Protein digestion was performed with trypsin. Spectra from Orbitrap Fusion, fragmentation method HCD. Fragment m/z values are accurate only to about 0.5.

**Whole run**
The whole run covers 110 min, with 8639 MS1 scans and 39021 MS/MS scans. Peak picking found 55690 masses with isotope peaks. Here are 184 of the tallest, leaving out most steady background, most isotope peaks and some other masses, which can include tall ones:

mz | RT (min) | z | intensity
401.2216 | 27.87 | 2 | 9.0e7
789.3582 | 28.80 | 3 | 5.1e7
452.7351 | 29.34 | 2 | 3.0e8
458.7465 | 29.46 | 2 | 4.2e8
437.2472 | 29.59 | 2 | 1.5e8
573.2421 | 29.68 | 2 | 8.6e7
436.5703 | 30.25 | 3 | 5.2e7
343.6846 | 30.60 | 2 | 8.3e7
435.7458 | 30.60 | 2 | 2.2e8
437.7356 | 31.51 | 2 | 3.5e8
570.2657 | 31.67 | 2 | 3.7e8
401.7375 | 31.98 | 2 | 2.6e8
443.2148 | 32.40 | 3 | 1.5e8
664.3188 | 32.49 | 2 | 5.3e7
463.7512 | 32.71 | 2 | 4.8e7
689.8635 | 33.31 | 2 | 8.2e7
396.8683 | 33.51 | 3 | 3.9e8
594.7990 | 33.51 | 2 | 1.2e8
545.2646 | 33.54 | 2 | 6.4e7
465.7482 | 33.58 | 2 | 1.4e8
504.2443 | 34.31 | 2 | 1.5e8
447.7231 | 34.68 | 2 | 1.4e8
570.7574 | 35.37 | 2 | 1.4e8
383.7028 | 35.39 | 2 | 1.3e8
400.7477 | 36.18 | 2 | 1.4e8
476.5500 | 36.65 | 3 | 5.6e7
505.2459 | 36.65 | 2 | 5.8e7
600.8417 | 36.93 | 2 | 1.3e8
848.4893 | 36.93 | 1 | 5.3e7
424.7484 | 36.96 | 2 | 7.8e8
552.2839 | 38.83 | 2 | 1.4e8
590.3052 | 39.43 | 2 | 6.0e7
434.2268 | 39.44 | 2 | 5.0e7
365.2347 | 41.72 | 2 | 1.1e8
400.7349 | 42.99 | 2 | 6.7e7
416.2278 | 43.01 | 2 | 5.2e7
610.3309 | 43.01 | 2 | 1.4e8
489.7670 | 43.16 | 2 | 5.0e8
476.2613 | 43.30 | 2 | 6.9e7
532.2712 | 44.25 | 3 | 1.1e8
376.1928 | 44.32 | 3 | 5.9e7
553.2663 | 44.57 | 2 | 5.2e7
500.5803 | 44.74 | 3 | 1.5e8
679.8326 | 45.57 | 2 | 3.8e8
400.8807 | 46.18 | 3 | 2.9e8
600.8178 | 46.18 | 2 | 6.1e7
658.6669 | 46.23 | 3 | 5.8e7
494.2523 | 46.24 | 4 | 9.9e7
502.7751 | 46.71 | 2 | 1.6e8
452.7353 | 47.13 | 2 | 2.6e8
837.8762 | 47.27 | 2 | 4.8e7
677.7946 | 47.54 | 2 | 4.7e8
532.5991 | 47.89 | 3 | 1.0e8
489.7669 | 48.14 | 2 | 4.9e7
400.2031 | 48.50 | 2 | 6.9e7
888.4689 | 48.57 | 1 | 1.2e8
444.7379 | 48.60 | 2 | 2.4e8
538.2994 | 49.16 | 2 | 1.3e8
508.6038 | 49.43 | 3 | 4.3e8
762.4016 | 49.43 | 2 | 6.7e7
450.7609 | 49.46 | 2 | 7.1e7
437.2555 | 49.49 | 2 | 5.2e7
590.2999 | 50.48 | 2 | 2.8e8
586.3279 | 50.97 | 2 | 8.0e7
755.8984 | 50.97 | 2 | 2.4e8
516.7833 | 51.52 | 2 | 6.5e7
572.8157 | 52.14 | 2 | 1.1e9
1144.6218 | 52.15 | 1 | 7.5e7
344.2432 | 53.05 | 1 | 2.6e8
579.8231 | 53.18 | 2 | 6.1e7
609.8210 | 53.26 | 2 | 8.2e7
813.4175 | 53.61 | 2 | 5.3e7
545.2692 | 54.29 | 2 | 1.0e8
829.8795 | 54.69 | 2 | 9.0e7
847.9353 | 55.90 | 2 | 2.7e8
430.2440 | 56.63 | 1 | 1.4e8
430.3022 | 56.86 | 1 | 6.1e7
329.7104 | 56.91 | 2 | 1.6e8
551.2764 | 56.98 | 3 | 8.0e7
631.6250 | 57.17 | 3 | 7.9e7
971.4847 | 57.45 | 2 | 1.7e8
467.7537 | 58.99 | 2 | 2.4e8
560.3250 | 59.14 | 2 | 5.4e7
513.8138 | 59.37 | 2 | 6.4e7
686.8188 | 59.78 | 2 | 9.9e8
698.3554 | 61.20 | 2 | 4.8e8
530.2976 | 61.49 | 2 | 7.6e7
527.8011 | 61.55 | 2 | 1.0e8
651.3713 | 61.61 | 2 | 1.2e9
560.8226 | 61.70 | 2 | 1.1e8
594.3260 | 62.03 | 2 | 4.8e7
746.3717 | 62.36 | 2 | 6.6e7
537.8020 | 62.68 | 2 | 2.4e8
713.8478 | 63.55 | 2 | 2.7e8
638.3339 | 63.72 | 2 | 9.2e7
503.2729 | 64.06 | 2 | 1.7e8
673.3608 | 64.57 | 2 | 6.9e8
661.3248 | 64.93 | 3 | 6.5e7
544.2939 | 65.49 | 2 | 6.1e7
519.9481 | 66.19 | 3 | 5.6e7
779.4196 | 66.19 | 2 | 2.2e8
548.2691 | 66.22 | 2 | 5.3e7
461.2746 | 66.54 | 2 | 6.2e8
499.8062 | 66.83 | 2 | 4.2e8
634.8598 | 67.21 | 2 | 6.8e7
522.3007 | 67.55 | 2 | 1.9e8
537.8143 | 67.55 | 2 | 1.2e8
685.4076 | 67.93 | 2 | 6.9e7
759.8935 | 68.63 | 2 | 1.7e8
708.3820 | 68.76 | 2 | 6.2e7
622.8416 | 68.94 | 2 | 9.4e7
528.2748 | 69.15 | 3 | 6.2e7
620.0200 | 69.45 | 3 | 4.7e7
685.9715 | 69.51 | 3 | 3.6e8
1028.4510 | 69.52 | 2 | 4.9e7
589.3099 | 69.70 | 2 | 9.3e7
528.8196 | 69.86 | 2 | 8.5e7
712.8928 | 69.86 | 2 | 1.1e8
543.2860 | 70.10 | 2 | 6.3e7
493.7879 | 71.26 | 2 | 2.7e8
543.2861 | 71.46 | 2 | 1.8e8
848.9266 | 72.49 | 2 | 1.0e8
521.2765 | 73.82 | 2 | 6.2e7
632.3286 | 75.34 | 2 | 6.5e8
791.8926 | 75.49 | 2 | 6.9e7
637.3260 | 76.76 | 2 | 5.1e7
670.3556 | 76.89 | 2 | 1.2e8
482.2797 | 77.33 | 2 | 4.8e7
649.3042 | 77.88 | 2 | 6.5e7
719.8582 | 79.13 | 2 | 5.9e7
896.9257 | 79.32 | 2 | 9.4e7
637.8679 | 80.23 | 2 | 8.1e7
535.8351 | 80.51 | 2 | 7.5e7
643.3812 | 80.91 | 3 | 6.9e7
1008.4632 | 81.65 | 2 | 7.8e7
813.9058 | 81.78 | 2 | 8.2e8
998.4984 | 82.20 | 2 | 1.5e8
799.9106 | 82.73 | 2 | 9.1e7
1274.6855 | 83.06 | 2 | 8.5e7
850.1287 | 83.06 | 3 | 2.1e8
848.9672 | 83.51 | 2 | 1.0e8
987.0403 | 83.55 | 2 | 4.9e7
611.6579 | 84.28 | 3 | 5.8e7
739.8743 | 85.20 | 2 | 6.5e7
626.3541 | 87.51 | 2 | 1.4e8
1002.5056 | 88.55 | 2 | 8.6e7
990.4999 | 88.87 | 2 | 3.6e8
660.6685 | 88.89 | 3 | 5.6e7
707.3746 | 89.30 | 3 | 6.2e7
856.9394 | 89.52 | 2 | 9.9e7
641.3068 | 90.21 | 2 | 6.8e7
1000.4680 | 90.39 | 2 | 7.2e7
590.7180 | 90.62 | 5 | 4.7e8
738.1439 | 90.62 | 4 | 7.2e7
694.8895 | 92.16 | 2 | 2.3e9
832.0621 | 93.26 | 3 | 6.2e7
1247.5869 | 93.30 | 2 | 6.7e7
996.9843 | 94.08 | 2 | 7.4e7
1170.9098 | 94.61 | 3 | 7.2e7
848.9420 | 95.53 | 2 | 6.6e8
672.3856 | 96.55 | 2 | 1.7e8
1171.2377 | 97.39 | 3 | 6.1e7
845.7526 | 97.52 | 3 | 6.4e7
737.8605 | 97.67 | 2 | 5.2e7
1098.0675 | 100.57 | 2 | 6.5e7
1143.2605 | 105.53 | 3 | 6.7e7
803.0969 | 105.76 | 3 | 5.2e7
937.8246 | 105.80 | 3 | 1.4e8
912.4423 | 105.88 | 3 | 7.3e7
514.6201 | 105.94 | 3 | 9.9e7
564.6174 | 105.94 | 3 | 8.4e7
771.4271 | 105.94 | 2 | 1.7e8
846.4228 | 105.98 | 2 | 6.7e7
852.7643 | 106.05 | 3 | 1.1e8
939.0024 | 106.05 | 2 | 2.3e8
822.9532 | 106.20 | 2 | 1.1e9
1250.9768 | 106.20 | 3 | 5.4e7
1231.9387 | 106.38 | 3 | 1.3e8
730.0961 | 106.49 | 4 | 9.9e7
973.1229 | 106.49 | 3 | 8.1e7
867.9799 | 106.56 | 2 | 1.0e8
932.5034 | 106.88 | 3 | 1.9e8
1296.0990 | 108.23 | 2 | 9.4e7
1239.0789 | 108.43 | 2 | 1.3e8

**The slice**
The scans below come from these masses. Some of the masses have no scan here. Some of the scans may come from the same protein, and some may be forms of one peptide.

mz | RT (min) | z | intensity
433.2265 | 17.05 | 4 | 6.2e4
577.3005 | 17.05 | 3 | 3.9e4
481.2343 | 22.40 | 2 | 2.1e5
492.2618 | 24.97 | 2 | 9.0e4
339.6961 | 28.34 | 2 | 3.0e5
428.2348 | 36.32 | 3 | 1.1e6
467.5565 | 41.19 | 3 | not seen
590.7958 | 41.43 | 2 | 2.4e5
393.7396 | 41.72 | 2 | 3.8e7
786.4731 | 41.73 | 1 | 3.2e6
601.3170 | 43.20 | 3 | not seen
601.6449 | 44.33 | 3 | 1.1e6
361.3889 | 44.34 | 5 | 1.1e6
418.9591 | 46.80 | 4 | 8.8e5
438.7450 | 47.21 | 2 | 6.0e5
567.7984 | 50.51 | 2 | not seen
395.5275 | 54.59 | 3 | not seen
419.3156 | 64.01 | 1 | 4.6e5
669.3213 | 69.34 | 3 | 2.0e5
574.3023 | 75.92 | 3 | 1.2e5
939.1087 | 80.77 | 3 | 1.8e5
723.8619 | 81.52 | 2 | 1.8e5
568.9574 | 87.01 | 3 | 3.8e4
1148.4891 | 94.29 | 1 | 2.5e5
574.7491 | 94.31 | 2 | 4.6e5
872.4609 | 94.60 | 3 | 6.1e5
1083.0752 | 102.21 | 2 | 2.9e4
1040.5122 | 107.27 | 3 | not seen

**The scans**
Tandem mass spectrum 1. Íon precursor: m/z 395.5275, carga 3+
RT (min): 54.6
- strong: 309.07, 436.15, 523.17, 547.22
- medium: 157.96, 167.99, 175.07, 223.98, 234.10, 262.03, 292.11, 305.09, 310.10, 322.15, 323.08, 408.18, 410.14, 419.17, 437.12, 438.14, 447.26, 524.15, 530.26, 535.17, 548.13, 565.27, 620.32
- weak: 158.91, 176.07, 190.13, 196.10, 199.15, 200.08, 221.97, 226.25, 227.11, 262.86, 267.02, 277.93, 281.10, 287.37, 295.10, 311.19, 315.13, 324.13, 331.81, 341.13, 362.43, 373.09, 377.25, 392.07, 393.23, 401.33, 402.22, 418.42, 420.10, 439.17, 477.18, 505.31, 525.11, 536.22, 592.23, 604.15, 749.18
Candidates:
1. DFLANTSFNR | 55%
What each peak is: 175.07 is y1 | 436.15 is y3 | 523.17 is y4 | 262.03 is y4(2+) | 535.17 is y9(2+) | 447.26 is b4 | 281.10 is b5(2+) | 749.18 is b7 | 157.96 is y1-17 | 419.17 is y3-17 or a4 | 437.12 is y3 M+1 | 524.15 is y4 M+1

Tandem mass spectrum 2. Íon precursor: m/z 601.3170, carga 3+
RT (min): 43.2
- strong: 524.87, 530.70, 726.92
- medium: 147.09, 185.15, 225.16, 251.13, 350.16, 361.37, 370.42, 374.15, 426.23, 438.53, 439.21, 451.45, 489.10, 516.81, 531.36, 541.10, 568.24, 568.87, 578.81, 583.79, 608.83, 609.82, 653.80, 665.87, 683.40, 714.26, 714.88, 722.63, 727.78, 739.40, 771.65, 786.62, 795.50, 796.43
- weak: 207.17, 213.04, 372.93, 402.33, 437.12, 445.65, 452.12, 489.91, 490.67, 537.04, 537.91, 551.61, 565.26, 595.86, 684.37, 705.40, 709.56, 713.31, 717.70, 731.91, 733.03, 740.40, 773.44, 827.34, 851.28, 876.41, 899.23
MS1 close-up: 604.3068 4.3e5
Candidates:
1. VLHSFGEGVHHLDNLK | 99%
What each peak is: 147.09 is y1 | 374.15 is y3 | 489.10 is y4 | 739.40 is y6 | 370.42 is y6(2+) | 876.41 is y7 | 516.81 is y9(2+) | 609.82 is y11(2+) | 683.40 is y12(2+) | 726.92 is y13(2+) | 795.50 is y14(2+) | 530.70 is y14(3+) | 568.24 is y15(3+) | 213.04 is b2 | 350.16 is b3 | 437.12 is b4 | 827.34 is b8 | 714.88 is b13(2+) | 185.15 is a2 | 489.91 is y4 M+1 | 740.40 is y6 M+1

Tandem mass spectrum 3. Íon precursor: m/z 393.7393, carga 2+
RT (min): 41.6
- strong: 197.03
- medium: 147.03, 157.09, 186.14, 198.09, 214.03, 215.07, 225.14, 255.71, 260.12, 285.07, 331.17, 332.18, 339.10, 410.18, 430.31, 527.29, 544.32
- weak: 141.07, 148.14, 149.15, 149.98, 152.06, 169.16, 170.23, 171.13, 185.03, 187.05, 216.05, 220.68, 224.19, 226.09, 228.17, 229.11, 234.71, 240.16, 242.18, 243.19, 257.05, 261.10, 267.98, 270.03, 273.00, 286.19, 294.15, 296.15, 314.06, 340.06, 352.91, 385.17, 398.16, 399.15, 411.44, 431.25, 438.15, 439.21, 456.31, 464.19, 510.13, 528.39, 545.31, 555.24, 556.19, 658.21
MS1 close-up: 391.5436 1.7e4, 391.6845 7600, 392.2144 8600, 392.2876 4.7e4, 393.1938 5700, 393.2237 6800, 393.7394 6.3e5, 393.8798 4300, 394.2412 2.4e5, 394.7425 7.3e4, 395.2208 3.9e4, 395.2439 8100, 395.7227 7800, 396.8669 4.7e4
Candidates:
1. QIDVAIK | 99%
What each peak is: 147.03 is y1 | 260.12 is y2 | 331.17 is y3 | 430.31 is y4 | 456.31 is b4 | 527.29 is b5 | 225.14 is b2-17 | 339.10 is b3-18 | 438.15 is b4-18 | 510.13 is b5-17 | 214.03 is a2 | 431.25 is y4 M+1 | 528.39 is b5 M+1

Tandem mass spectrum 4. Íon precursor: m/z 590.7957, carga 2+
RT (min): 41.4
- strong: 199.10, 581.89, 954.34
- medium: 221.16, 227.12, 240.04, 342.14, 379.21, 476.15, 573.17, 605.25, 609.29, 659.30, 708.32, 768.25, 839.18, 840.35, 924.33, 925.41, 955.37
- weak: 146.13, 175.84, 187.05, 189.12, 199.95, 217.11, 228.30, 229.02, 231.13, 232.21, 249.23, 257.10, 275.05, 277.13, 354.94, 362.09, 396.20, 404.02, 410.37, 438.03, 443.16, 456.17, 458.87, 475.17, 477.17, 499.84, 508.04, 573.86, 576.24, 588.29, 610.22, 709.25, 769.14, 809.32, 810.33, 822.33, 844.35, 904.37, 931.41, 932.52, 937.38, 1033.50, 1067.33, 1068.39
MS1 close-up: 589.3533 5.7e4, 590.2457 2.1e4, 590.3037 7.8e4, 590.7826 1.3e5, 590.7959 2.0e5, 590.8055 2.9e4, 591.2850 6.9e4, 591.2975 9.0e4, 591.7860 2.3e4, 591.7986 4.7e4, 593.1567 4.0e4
Candidates: unassigned

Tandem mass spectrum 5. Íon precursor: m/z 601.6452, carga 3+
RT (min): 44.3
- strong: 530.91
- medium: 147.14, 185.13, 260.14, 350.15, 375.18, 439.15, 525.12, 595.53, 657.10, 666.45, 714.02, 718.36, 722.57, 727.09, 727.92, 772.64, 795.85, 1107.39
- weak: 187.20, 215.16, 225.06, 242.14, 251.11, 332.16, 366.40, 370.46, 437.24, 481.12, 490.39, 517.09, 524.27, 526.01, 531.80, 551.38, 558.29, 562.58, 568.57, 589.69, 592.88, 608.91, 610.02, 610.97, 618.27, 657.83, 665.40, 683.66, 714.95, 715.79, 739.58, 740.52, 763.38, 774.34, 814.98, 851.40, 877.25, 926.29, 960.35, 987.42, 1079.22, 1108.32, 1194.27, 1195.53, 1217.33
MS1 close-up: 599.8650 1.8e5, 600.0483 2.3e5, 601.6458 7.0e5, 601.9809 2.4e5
Relative to scan 2, the neutral mass is about 0.98 Da heavier. Shared peaks include scan 2's b3, b4, y1, y9(2+), y12(2+), y13(2+), y14(2+) and y14(3+).
Candidates:
1. VLHSFGEGVHHLDN[+0.9840]LK | 99%
What each peak is: 147.14 is y1 | 260.14 is y2 | 375.18 is y3 | 740.52 is y6 | 439.15 is y7(2+) | 517.09 is y9(2+) | 683.66 is y12(2+) | 727.09 is y13(2+) | 795.85 is y14(2+) | 530.91 is y14(3+) | 350.15 is b3 | 437.24 is b4 | 926.29 is b9 | 657.10 is b12(2+) | 772.64 is b14(2+) | 242.14 is y2-18 | 718.36 is y13-18(2+) | 525.12 is y14-18(3+) | 332.16 is b3-18 | 763.38 is b14-18(2+) | 185.13 is a2 | 595.53 is p-18(3+)

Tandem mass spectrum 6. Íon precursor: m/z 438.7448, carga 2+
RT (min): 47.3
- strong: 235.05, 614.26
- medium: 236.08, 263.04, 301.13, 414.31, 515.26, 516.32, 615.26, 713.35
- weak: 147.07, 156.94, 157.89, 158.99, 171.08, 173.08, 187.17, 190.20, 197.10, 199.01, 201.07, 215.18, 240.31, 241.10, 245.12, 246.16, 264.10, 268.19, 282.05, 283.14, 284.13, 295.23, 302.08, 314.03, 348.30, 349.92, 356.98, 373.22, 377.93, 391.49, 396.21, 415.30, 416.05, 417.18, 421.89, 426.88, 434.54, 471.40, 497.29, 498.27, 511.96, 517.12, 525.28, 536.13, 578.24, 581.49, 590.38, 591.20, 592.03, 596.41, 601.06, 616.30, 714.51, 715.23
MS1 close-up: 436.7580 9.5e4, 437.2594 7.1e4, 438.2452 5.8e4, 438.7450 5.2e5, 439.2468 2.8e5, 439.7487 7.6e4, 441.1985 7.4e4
Candidates:
1. FDVTIGPK | 99%
What each peak is: 147.07 is y1 | 301.13 is y3 | 414.31 is y4 | 515.26 is y5 | 614.26 is y6 | 263.04 is b2 | 283.14 is y3-18 | 396.21 is y4-18 | 497.29 is y5-18 | 596.41 is y6-18 | 235.05 is a2 | 415.30 is y4 M+1 | 516.32 is y5 M+1 | 615.26 is y6 M+1

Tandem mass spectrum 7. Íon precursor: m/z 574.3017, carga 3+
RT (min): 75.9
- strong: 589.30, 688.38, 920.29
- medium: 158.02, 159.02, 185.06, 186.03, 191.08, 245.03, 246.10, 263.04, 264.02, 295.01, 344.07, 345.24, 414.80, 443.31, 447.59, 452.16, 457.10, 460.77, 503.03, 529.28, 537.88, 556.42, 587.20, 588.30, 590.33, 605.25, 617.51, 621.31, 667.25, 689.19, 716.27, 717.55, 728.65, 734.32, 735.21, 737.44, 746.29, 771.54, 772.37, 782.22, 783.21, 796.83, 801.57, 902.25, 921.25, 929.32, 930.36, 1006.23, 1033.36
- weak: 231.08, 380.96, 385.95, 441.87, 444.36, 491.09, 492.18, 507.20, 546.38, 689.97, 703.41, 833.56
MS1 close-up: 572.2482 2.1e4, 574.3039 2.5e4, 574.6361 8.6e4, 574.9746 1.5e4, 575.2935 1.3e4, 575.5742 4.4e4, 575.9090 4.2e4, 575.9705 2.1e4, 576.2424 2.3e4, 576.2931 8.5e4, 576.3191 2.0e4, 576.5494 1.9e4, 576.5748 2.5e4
Candidates: not identified

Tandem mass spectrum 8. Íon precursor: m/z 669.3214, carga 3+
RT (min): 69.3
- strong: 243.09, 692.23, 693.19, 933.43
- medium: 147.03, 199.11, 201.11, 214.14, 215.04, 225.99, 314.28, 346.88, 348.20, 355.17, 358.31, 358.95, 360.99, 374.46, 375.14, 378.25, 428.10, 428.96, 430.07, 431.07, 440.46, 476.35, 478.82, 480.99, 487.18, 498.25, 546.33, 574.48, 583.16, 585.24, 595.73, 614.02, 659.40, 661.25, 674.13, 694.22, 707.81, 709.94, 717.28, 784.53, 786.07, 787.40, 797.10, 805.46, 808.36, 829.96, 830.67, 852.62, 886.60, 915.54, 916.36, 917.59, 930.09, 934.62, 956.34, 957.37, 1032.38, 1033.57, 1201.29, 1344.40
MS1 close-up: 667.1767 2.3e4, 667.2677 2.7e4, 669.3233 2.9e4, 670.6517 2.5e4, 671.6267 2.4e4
Candidates:
1. SAAAPGAYEDVADGAQTGGLGK | 25%
What each peak is: 147.03 is y1 | 431.07 is y5 | 659.40 is y14(2+) | 933.43 is b10 | 1032.38 is b11 | 674.13 is b15(2+) | 930.09 is b21(2+) | 478.82 is y11-18(2+) | 661.25 is a8 | 934.62 is b10 M+1 | 1033.57 is b11 M+1

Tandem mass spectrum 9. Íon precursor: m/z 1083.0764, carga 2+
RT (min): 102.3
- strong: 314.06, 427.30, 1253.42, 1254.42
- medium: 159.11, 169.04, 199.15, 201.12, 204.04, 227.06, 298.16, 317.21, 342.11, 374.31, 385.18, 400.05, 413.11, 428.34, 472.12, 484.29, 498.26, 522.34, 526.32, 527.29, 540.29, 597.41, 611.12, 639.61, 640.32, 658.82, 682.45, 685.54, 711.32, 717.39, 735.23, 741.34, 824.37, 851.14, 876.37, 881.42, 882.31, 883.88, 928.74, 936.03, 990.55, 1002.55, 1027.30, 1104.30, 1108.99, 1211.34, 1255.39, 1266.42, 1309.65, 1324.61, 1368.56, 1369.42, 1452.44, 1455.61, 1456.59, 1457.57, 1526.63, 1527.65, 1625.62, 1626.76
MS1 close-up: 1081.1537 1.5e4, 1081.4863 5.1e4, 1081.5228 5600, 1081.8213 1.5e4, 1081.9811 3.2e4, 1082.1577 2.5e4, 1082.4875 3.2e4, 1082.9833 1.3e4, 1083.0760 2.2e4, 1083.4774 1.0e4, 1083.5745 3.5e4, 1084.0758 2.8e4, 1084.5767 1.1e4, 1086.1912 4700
Candidates:
1. LIAEIVASDPEFYSEAILGK | 99%
What each peak is: 204.04 is y2 | 317.21 is y3 | 717.39 is y7 | 1253.42 is y11 | 1368.56 is y12 | 1455.61 is y13 | 1526.63 is y14 | 1625.62 is y15 | 227.06 is b2 | 298.16 is b3 | 427.30 is b4 | 540.29 is b5 | 413.11 is y4-17 | 484.29 is y5-17 | 522.34 is b5-18 | 199.15 is a2 | 682.45 is a7 | 428.34 is b4 M+1 | 1456.59 is y13 M+1 | 1626.76 is y15 M+1

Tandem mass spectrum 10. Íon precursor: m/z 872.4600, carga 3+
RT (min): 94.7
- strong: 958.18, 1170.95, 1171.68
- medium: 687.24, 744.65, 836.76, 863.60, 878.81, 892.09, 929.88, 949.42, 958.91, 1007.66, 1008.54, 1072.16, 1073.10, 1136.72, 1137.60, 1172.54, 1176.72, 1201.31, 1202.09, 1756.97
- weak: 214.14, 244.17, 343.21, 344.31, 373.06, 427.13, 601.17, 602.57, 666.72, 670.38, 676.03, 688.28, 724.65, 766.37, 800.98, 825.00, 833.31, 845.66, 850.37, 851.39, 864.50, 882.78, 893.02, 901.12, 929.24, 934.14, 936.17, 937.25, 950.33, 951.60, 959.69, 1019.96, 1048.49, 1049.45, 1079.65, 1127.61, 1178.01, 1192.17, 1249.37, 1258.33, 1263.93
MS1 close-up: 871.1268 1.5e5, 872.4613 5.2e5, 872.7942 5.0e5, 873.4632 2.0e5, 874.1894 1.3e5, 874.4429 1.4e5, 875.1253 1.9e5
Candidates:
1. VNEEEVGGEALGRLLVVYPWTQR at M+1 | 99%
What each peak is: 687.24 is y5 | 850.37 is y6 | 949.42 is y7 | 1048.49 is y8 | 744.65 is y12(2+) | 800.98 is y13(2+) | 836.76 is y14(2+) | 901.12 is y15(2+) | 929.88 is y16(2+) | 958.18 is y17(2+) | 1007.66 is y18(2+) | 1072.16 is y19(2+) | 1136.72 is y20(2+) | 1201.31 is y21(2+) | 1258.33 is y22(2+) | 214.14 is b2 | 343.21 is b3 | 1127.61 is b11 | 670.38 is y5-17 | 892.09 is y15-18(2+) | 1192.17 is y21-18(2+) | 1249.37 is y22-18(2+) | 688.28 is y5 M+1 | 950.33 is y7 M+1 | 1049.45 is y8 M+1

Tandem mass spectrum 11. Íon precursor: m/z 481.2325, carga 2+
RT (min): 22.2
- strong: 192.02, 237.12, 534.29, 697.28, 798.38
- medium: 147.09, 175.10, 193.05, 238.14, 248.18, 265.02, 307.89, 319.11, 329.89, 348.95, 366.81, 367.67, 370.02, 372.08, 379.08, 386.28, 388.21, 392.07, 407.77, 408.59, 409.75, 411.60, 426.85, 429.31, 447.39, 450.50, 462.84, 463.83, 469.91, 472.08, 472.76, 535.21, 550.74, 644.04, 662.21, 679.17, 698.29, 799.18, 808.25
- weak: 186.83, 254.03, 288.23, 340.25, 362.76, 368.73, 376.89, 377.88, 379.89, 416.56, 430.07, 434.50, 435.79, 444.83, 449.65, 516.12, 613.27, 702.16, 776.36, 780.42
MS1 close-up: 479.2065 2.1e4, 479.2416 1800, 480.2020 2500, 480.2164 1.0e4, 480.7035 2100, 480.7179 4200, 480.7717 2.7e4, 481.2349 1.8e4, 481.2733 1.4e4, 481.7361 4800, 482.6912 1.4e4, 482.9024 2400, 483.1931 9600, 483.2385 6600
Candidates: unidentified

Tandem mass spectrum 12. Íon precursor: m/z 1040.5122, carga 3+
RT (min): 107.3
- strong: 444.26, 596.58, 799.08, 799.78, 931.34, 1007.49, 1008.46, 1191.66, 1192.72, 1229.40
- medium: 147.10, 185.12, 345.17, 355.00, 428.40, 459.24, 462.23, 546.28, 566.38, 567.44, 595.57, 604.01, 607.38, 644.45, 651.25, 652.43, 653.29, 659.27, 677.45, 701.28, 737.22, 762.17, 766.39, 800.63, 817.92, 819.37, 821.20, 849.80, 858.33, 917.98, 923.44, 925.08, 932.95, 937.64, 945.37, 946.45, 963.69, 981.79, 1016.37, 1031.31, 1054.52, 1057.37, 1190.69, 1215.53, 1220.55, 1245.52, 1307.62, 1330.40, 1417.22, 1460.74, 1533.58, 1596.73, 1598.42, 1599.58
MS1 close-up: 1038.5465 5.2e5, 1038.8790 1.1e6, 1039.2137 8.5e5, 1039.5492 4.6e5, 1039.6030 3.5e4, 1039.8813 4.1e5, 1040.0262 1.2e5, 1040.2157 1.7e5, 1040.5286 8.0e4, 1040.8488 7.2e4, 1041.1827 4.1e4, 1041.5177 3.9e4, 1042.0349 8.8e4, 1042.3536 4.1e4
Candidates:
1. C[+57.0215]VFPDC[+57.0215]ALHQGVTLTVTVNTSQTQVSEK | 75%
What each peak is: 147.10 is y1 | 462.23 is y4 | 819.37 is y7 | 1007.49 is y9 | 1220.55 is y11 | 817.92 is y15(2+) | 917.98 is y17(2+) | 799.78 is b14(2+) | 1057.37 is b19(2+) | 1215.53 is b22(2+) | 345.17 is y3-18 | 945.37 is b8-18

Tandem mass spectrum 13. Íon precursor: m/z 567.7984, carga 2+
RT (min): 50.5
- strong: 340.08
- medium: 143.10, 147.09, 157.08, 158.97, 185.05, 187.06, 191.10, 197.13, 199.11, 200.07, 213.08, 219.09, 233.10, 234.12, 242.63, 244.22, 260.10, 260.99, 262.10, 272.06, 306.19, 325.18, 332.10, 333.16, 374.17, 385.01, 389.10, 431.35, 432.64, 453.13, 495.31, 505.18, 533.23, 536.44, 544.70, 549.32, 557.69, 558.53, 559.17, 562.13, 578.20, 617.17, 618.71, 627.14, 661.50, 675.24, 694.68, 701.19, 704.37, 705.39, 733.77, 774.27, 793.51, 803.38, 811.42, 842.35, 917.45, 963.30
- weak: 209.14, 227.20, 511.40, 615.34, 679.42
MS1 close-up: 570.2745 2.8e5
Candidates:
1. M[+15.9949]ALIMEPVSK | 85%
What each peak is: 147.09 is y1 | 234.12 is y2 | 333.16 is y3 | 803.38 is y7 | 219.09 is b2 | 332.10 is b3 | 191.10 is a2

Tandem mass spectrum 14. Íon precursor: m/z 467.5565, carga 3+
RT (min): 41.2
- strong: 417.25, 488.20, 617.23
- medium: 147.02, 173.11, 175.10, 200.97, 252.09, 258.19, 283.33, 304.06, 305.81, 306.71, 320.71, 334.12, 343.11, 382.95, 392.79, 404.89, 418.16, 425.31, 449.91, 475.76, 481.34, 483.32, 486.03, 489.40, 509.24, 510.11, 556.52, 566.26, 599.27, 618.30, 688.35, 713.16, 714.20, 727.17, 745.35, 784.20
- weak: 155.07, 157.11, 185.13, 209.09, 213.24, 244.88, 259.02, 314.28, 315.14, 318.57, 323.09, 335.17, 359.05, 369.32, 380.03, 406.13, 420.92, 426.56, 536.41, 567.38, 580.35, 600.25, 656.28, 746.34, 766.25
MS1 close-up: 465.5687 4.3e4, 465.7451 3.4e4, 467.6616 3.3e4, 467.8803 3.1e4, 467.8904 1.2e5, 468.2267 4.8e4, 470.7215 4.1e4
Candidates:
1. GGHAGEFGAEALER | 99%
What each peak is: 175.10 is y1 | 304.06 is y2 | 417.25 is y3 | 488.20 is y4 | 617.23 is y5 | 688.35 is y6 | 745.35 is y7 | 252.09 is b3 | 323.09 is b4 | 509.24 is b6 | 656.28 is b7 | 713.16 is b8 | 392.79 is b9(2+) | 157.11 is y1-18 | 599.27 is y5-18 | 766.25 is b9-18 | 418.16 is y3 M+1 | 489.40 is y4 M+1 | 510.11 is b6 M+1 | 618.30 is y5 M+1 | 714.20 is b8 M+1 | 746.34 is y7 M+1

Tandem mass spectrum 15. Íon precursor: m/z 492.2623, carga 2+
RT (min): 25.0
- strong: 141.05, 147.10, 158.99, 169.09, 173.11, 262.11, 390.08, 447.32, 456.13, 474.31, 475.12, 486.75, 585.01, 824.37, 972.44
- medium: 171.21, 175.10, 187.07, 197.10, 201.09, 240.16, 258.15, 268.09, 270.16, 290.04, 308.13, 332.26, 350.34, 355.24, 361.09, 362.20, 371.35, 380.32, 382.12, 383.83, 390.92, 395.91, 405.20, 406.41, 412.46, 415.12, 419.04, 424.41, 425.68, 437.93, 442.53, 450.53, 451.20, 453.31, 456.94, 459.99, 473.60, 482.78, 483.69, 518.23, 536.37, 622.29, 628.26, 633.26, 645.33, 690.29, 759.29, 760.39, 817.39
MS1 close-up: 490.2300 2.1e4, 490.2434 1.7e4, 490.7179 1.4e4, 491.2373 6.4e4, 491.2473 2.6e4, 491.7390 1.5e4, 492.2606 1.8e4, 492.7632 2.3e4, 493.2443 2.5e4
Candidates:
1. ADSSGKYKK | 35%
2. SVPYFKDK | 5%
What each peak is (best match): 147.10 is y1 | 187.07 is b2 | 361.09 is b4 | 258.15 is y2-17 | 169.09 is b2-18 | 158.99 is a2

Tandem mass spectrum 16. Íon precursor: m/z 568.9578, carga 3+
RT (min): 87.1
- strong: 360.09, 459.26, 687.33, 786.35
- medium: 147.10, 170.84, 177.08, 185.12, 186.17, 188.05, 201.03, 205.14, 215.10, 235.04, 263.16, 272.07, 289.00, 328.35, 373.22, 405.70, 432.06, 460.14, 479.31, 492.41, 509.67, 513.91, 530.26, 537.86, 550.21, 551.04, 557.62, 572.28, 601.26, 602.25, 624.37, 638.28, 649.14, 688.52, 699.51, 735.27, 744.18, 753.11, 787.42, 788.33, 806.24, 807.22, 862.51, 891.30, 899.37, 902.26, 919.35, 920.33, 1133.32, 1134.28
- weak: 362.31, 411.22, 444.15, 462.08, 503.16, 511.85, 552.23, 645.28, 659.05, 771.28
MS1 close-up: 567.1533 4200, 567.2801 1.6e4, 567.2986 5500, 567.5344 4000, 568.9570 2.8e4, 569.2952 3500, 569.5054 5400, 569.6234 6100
Candidates:
1. GFGTDEQAIVDIVANR | 99%
What each peak is: 289.00 is y2 | 360.09 is y3 | 459.26 is y4 | 572.28 is y5 | 687.33 is y6 | 786.35 is y7 | 899.37 is y8 | 550.21 is y10(2+) | 205.14 is b2 | 735.27 is b7 | 806.24 is b8 | 919.35 is b9 | 509.67 is b10(2+) | 272.07 is y2-17 | 177.08 is a2 | 688.52 is y6 M+1 | 787.42 is y7 M+1 | 807.22 is b8 M+1

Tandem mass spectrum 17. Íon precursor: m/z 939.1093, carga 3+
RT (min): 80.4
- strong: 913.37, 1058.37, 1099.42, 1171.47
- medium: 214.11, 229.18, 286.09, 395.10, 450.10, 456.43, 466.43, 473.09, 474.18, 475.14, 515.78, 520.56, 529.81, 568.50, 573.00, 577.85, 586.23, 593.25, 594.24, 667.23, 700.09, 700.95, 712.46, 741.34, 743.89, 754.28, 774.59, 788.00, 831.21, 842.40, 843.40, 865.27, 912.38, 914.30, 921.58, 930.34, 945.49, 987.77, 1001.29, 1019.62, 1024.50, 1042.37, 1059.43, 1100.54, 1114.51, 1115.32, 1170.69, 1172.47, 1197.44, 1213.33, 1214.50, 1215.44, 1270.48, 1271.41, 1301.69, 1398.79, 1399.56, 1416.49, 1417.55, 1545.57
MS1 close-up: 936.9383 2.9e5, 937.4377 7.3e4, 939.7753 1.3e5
Candidates: not identified

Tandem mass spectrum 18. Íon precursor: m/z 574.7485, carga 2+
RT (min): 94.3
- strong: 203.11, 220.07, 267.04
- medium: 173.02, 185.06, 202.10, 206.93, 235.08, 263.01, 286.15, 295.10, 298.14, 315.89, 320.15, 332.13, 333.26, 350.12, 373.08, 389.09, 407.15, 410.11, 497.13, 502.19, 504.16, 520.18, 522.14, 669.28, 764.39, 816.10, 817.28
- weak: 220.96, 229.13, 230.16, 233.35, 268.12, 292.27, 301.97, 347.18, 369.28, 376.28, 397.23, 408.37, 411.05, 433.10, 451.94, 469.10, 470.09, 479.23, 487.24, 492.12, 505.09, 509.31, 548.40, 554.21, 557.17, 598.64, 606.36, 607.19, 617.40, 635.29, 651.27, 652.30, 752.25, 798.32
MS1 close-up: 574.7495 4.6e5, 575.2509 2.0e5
Candidates:
1. FFDSFGDLSN | 99%
What each peak is: 220.07 is y2 | 652.30 is y6 | 295.10 is b2 | 410.11 is b3 | 497.13 is b4 | 203.11 is y2-17 | 479.23 is b4-18 | 798.32 is b7-18 | 267.04 is a2 | 469.10 is a4 | 411.05 is b3 M+1

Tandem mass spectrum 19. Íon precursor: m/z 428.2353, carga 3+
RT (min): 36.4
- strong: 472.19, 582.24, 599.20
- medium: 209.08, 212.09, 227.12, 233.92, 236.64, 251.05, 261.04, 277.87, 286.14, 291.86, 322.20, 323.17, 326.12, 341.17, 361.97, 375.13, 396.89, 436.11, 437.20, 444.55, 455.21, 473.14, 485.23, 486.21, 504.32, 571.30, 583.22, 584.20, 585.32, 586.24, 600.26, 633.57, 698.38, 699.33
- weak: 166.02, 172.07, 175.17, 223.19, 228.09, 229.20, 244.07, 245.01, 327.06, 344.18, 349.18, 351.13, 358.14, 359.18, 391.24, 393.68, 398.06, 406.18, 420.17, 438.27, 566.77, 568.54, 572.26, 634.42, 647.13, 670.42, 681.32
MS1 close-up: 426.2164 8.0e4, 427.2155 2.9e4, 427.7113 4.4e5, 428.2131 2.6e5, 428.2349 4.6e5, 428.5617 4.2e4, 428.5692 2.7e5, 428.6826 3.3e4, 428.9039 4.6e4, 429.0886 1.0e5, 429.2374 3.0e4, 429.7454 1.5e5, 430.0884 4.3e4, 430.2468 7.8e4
Candidates: unidentified

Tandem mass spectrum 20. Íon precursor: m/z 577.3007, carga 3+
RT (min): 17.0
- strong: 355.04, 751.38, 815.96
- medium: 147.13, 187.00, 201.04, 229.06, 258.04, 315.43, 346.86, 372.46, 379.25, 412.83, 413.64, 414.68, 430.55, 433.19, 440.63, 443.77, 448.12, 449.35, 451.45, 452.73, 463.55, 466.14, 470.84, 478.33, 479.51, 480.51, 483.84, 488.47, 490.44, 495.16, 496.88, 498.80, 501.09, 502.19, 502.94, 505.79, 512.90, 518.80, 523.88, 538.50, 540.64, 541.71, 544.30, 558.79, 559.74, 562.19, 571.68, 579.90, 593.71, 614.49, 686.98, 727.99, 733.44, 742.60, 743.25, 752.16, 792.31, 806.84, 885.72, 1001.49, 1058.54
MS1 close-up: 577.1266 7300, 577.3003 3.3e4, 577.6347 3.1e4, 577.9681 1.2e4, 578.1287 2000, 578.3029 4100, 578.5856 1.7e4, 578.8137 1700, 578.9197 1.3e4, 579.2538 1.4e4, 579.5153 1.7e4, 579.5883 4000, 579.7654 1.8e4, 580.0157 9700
Candidates:
1. IDELSADIEDQLIQK | 95%
What each peak is: 501.09 is y4 | 686.98 is y12(2+) | 751.38 is y13(2+) | 229.06 is b2 | 372.46 is b7(2+) | 792.31 is b14(2+) | 258.04 is y2-17 | 201.04 is a2

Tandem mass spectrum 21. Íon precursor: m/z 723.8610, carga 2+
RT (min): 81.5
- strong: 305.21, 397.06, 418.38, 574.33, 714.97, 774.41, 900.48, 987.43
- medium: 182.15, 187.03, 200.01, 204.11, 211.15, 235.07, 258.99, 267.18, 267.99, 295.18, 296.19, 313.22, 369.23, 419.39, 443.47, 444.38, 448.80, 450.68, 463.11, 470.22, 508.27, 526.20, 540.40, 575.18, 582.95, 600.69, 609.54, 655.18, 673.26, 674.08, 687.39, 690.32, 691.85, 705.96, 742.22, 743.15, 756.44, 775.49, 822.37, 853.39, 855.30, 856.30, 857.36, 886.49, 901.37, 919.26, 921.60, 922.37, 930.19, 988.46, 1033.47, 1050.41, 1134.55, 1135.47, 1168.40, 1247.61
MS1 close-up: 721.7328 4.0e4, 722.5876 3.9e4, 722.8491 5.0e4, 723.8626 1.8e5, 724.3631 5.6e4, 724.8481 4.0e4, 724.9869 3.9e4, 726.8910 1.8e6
Candidates: no peptide assigned

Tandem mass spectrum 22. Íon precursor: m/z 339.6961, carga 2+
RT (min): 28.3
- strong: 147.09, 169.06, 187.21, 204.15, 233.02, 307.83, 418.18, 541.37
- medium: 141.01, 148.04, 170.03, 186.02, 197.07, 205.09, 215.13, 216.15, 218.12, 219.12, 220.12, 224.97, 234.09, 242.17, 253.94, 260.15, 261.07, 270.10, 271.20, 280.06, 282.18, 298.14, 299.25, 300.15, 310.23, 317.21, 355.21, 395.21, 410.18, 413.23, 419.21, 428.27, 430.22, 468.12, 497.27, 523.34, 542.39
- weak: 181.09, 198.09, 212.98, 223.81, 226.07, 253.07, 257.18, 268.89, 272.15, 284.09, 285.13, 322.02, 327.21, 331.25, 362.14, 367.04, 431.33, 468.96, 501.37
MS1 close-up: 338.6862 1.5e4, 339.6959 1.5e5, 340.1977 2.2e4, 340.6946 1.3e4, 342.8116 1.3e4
Candidates: unassigned

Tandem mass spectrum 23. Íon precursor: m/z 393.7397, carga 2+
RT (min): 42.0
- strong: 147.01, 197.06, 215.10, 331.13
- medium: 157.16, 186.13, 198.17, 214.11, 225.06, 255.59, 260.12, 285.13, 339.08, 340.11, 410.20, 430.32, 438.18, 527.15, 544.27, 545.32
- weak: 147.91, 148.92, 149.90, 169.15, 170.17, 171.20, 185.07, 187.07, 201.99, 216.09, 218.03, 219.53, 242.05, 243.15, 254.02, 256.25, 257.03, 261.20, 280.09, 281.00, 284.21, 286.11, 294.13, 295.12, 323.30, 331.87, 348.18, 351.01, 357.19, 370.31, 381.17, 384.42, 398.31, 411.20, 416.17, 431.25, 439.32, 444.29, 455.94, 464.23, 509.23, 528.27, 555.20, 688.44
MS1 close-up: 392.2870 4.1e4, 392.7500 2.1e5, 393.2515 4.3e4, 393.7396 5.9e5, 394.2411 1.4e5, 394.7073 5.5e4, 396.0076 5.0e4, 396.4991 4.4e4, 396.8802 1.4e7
Same precursor as scan 3 and at about the same time. Recurring here: that scan's b5, y1, y2, y3 and y4.
Candidates:
1. QIDVAIK | 98%
What each peak is: 147.01 is y1 | 260.12 is y2 | 331.13 is y3 | 430.32 is y4 | 242.05 is b2 | 357.19 is b3 | 527.15 is b5 | 225.06 is b2-17 | 339.08 is b3-18 | 438.18 is b4-18 | 509.23 is b5-18 | 214.11 is a2 | 431.25 is y4 M+1 | 439.32 is b4-18 M+1

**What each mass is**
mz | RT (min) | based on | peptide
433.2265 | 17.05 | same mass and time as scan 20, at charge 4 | IDELSADIEDQLIQK
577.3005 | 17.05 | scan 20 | IDELSADIEDQLIQK
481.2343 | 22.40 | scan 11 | unknown
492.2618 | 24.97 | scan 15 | ADSSGKYKK (only a guess)
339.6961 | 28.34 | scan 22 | unknown
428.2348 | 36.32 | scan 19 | unknown
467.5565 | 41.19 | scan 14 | GGHAGEFGAEALER
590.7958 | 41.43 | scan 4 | unknown
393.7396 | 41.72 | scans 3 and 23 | QIDVAIK
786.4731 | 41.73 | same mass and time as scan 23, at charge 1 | QIDVAIK
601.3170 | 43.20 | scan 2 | VLHSFGEGVHHLDNLK
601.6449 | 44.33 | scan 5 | VLHSFGEGVHHLDN[+0.9840]LK
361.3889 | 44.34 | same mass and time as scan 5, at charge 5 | VLHSFGEGVHHLDN[+0.9840]LK
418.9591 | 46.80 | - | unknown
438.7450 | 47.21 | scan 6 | FDVTIGPK
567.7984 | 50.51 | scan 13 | M[+15.9949]ALIMEPVSK
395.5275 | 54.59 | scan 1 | DFLANTSFNR (uncertain)
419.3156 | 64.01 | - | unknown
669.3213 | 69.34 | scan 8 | SAAAPGAYEDVADGAQTGGLGK (only a guess)
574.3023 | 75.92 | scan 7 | unknown
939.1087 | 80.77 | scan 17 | unknown
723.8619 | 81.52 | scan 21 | unknown
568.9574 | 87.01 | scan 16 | GFGTDEQAIVDIVANR
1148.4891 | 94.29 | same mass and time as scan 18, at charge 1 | FFDSFGDLSN
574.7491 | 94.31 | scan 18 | FFDSFGDLSN
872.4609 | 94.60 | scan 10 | VNEEEVGGEALGRLLVVYPWTQR at M+1
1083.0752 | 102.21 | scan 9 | LIAEIVASDPEFYSEAILGK
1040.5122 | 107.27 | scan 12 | C[+57.0215]VFPDC[+57.0215]ALHQGVTLTVTVNTSQTQVSEK (uncertain)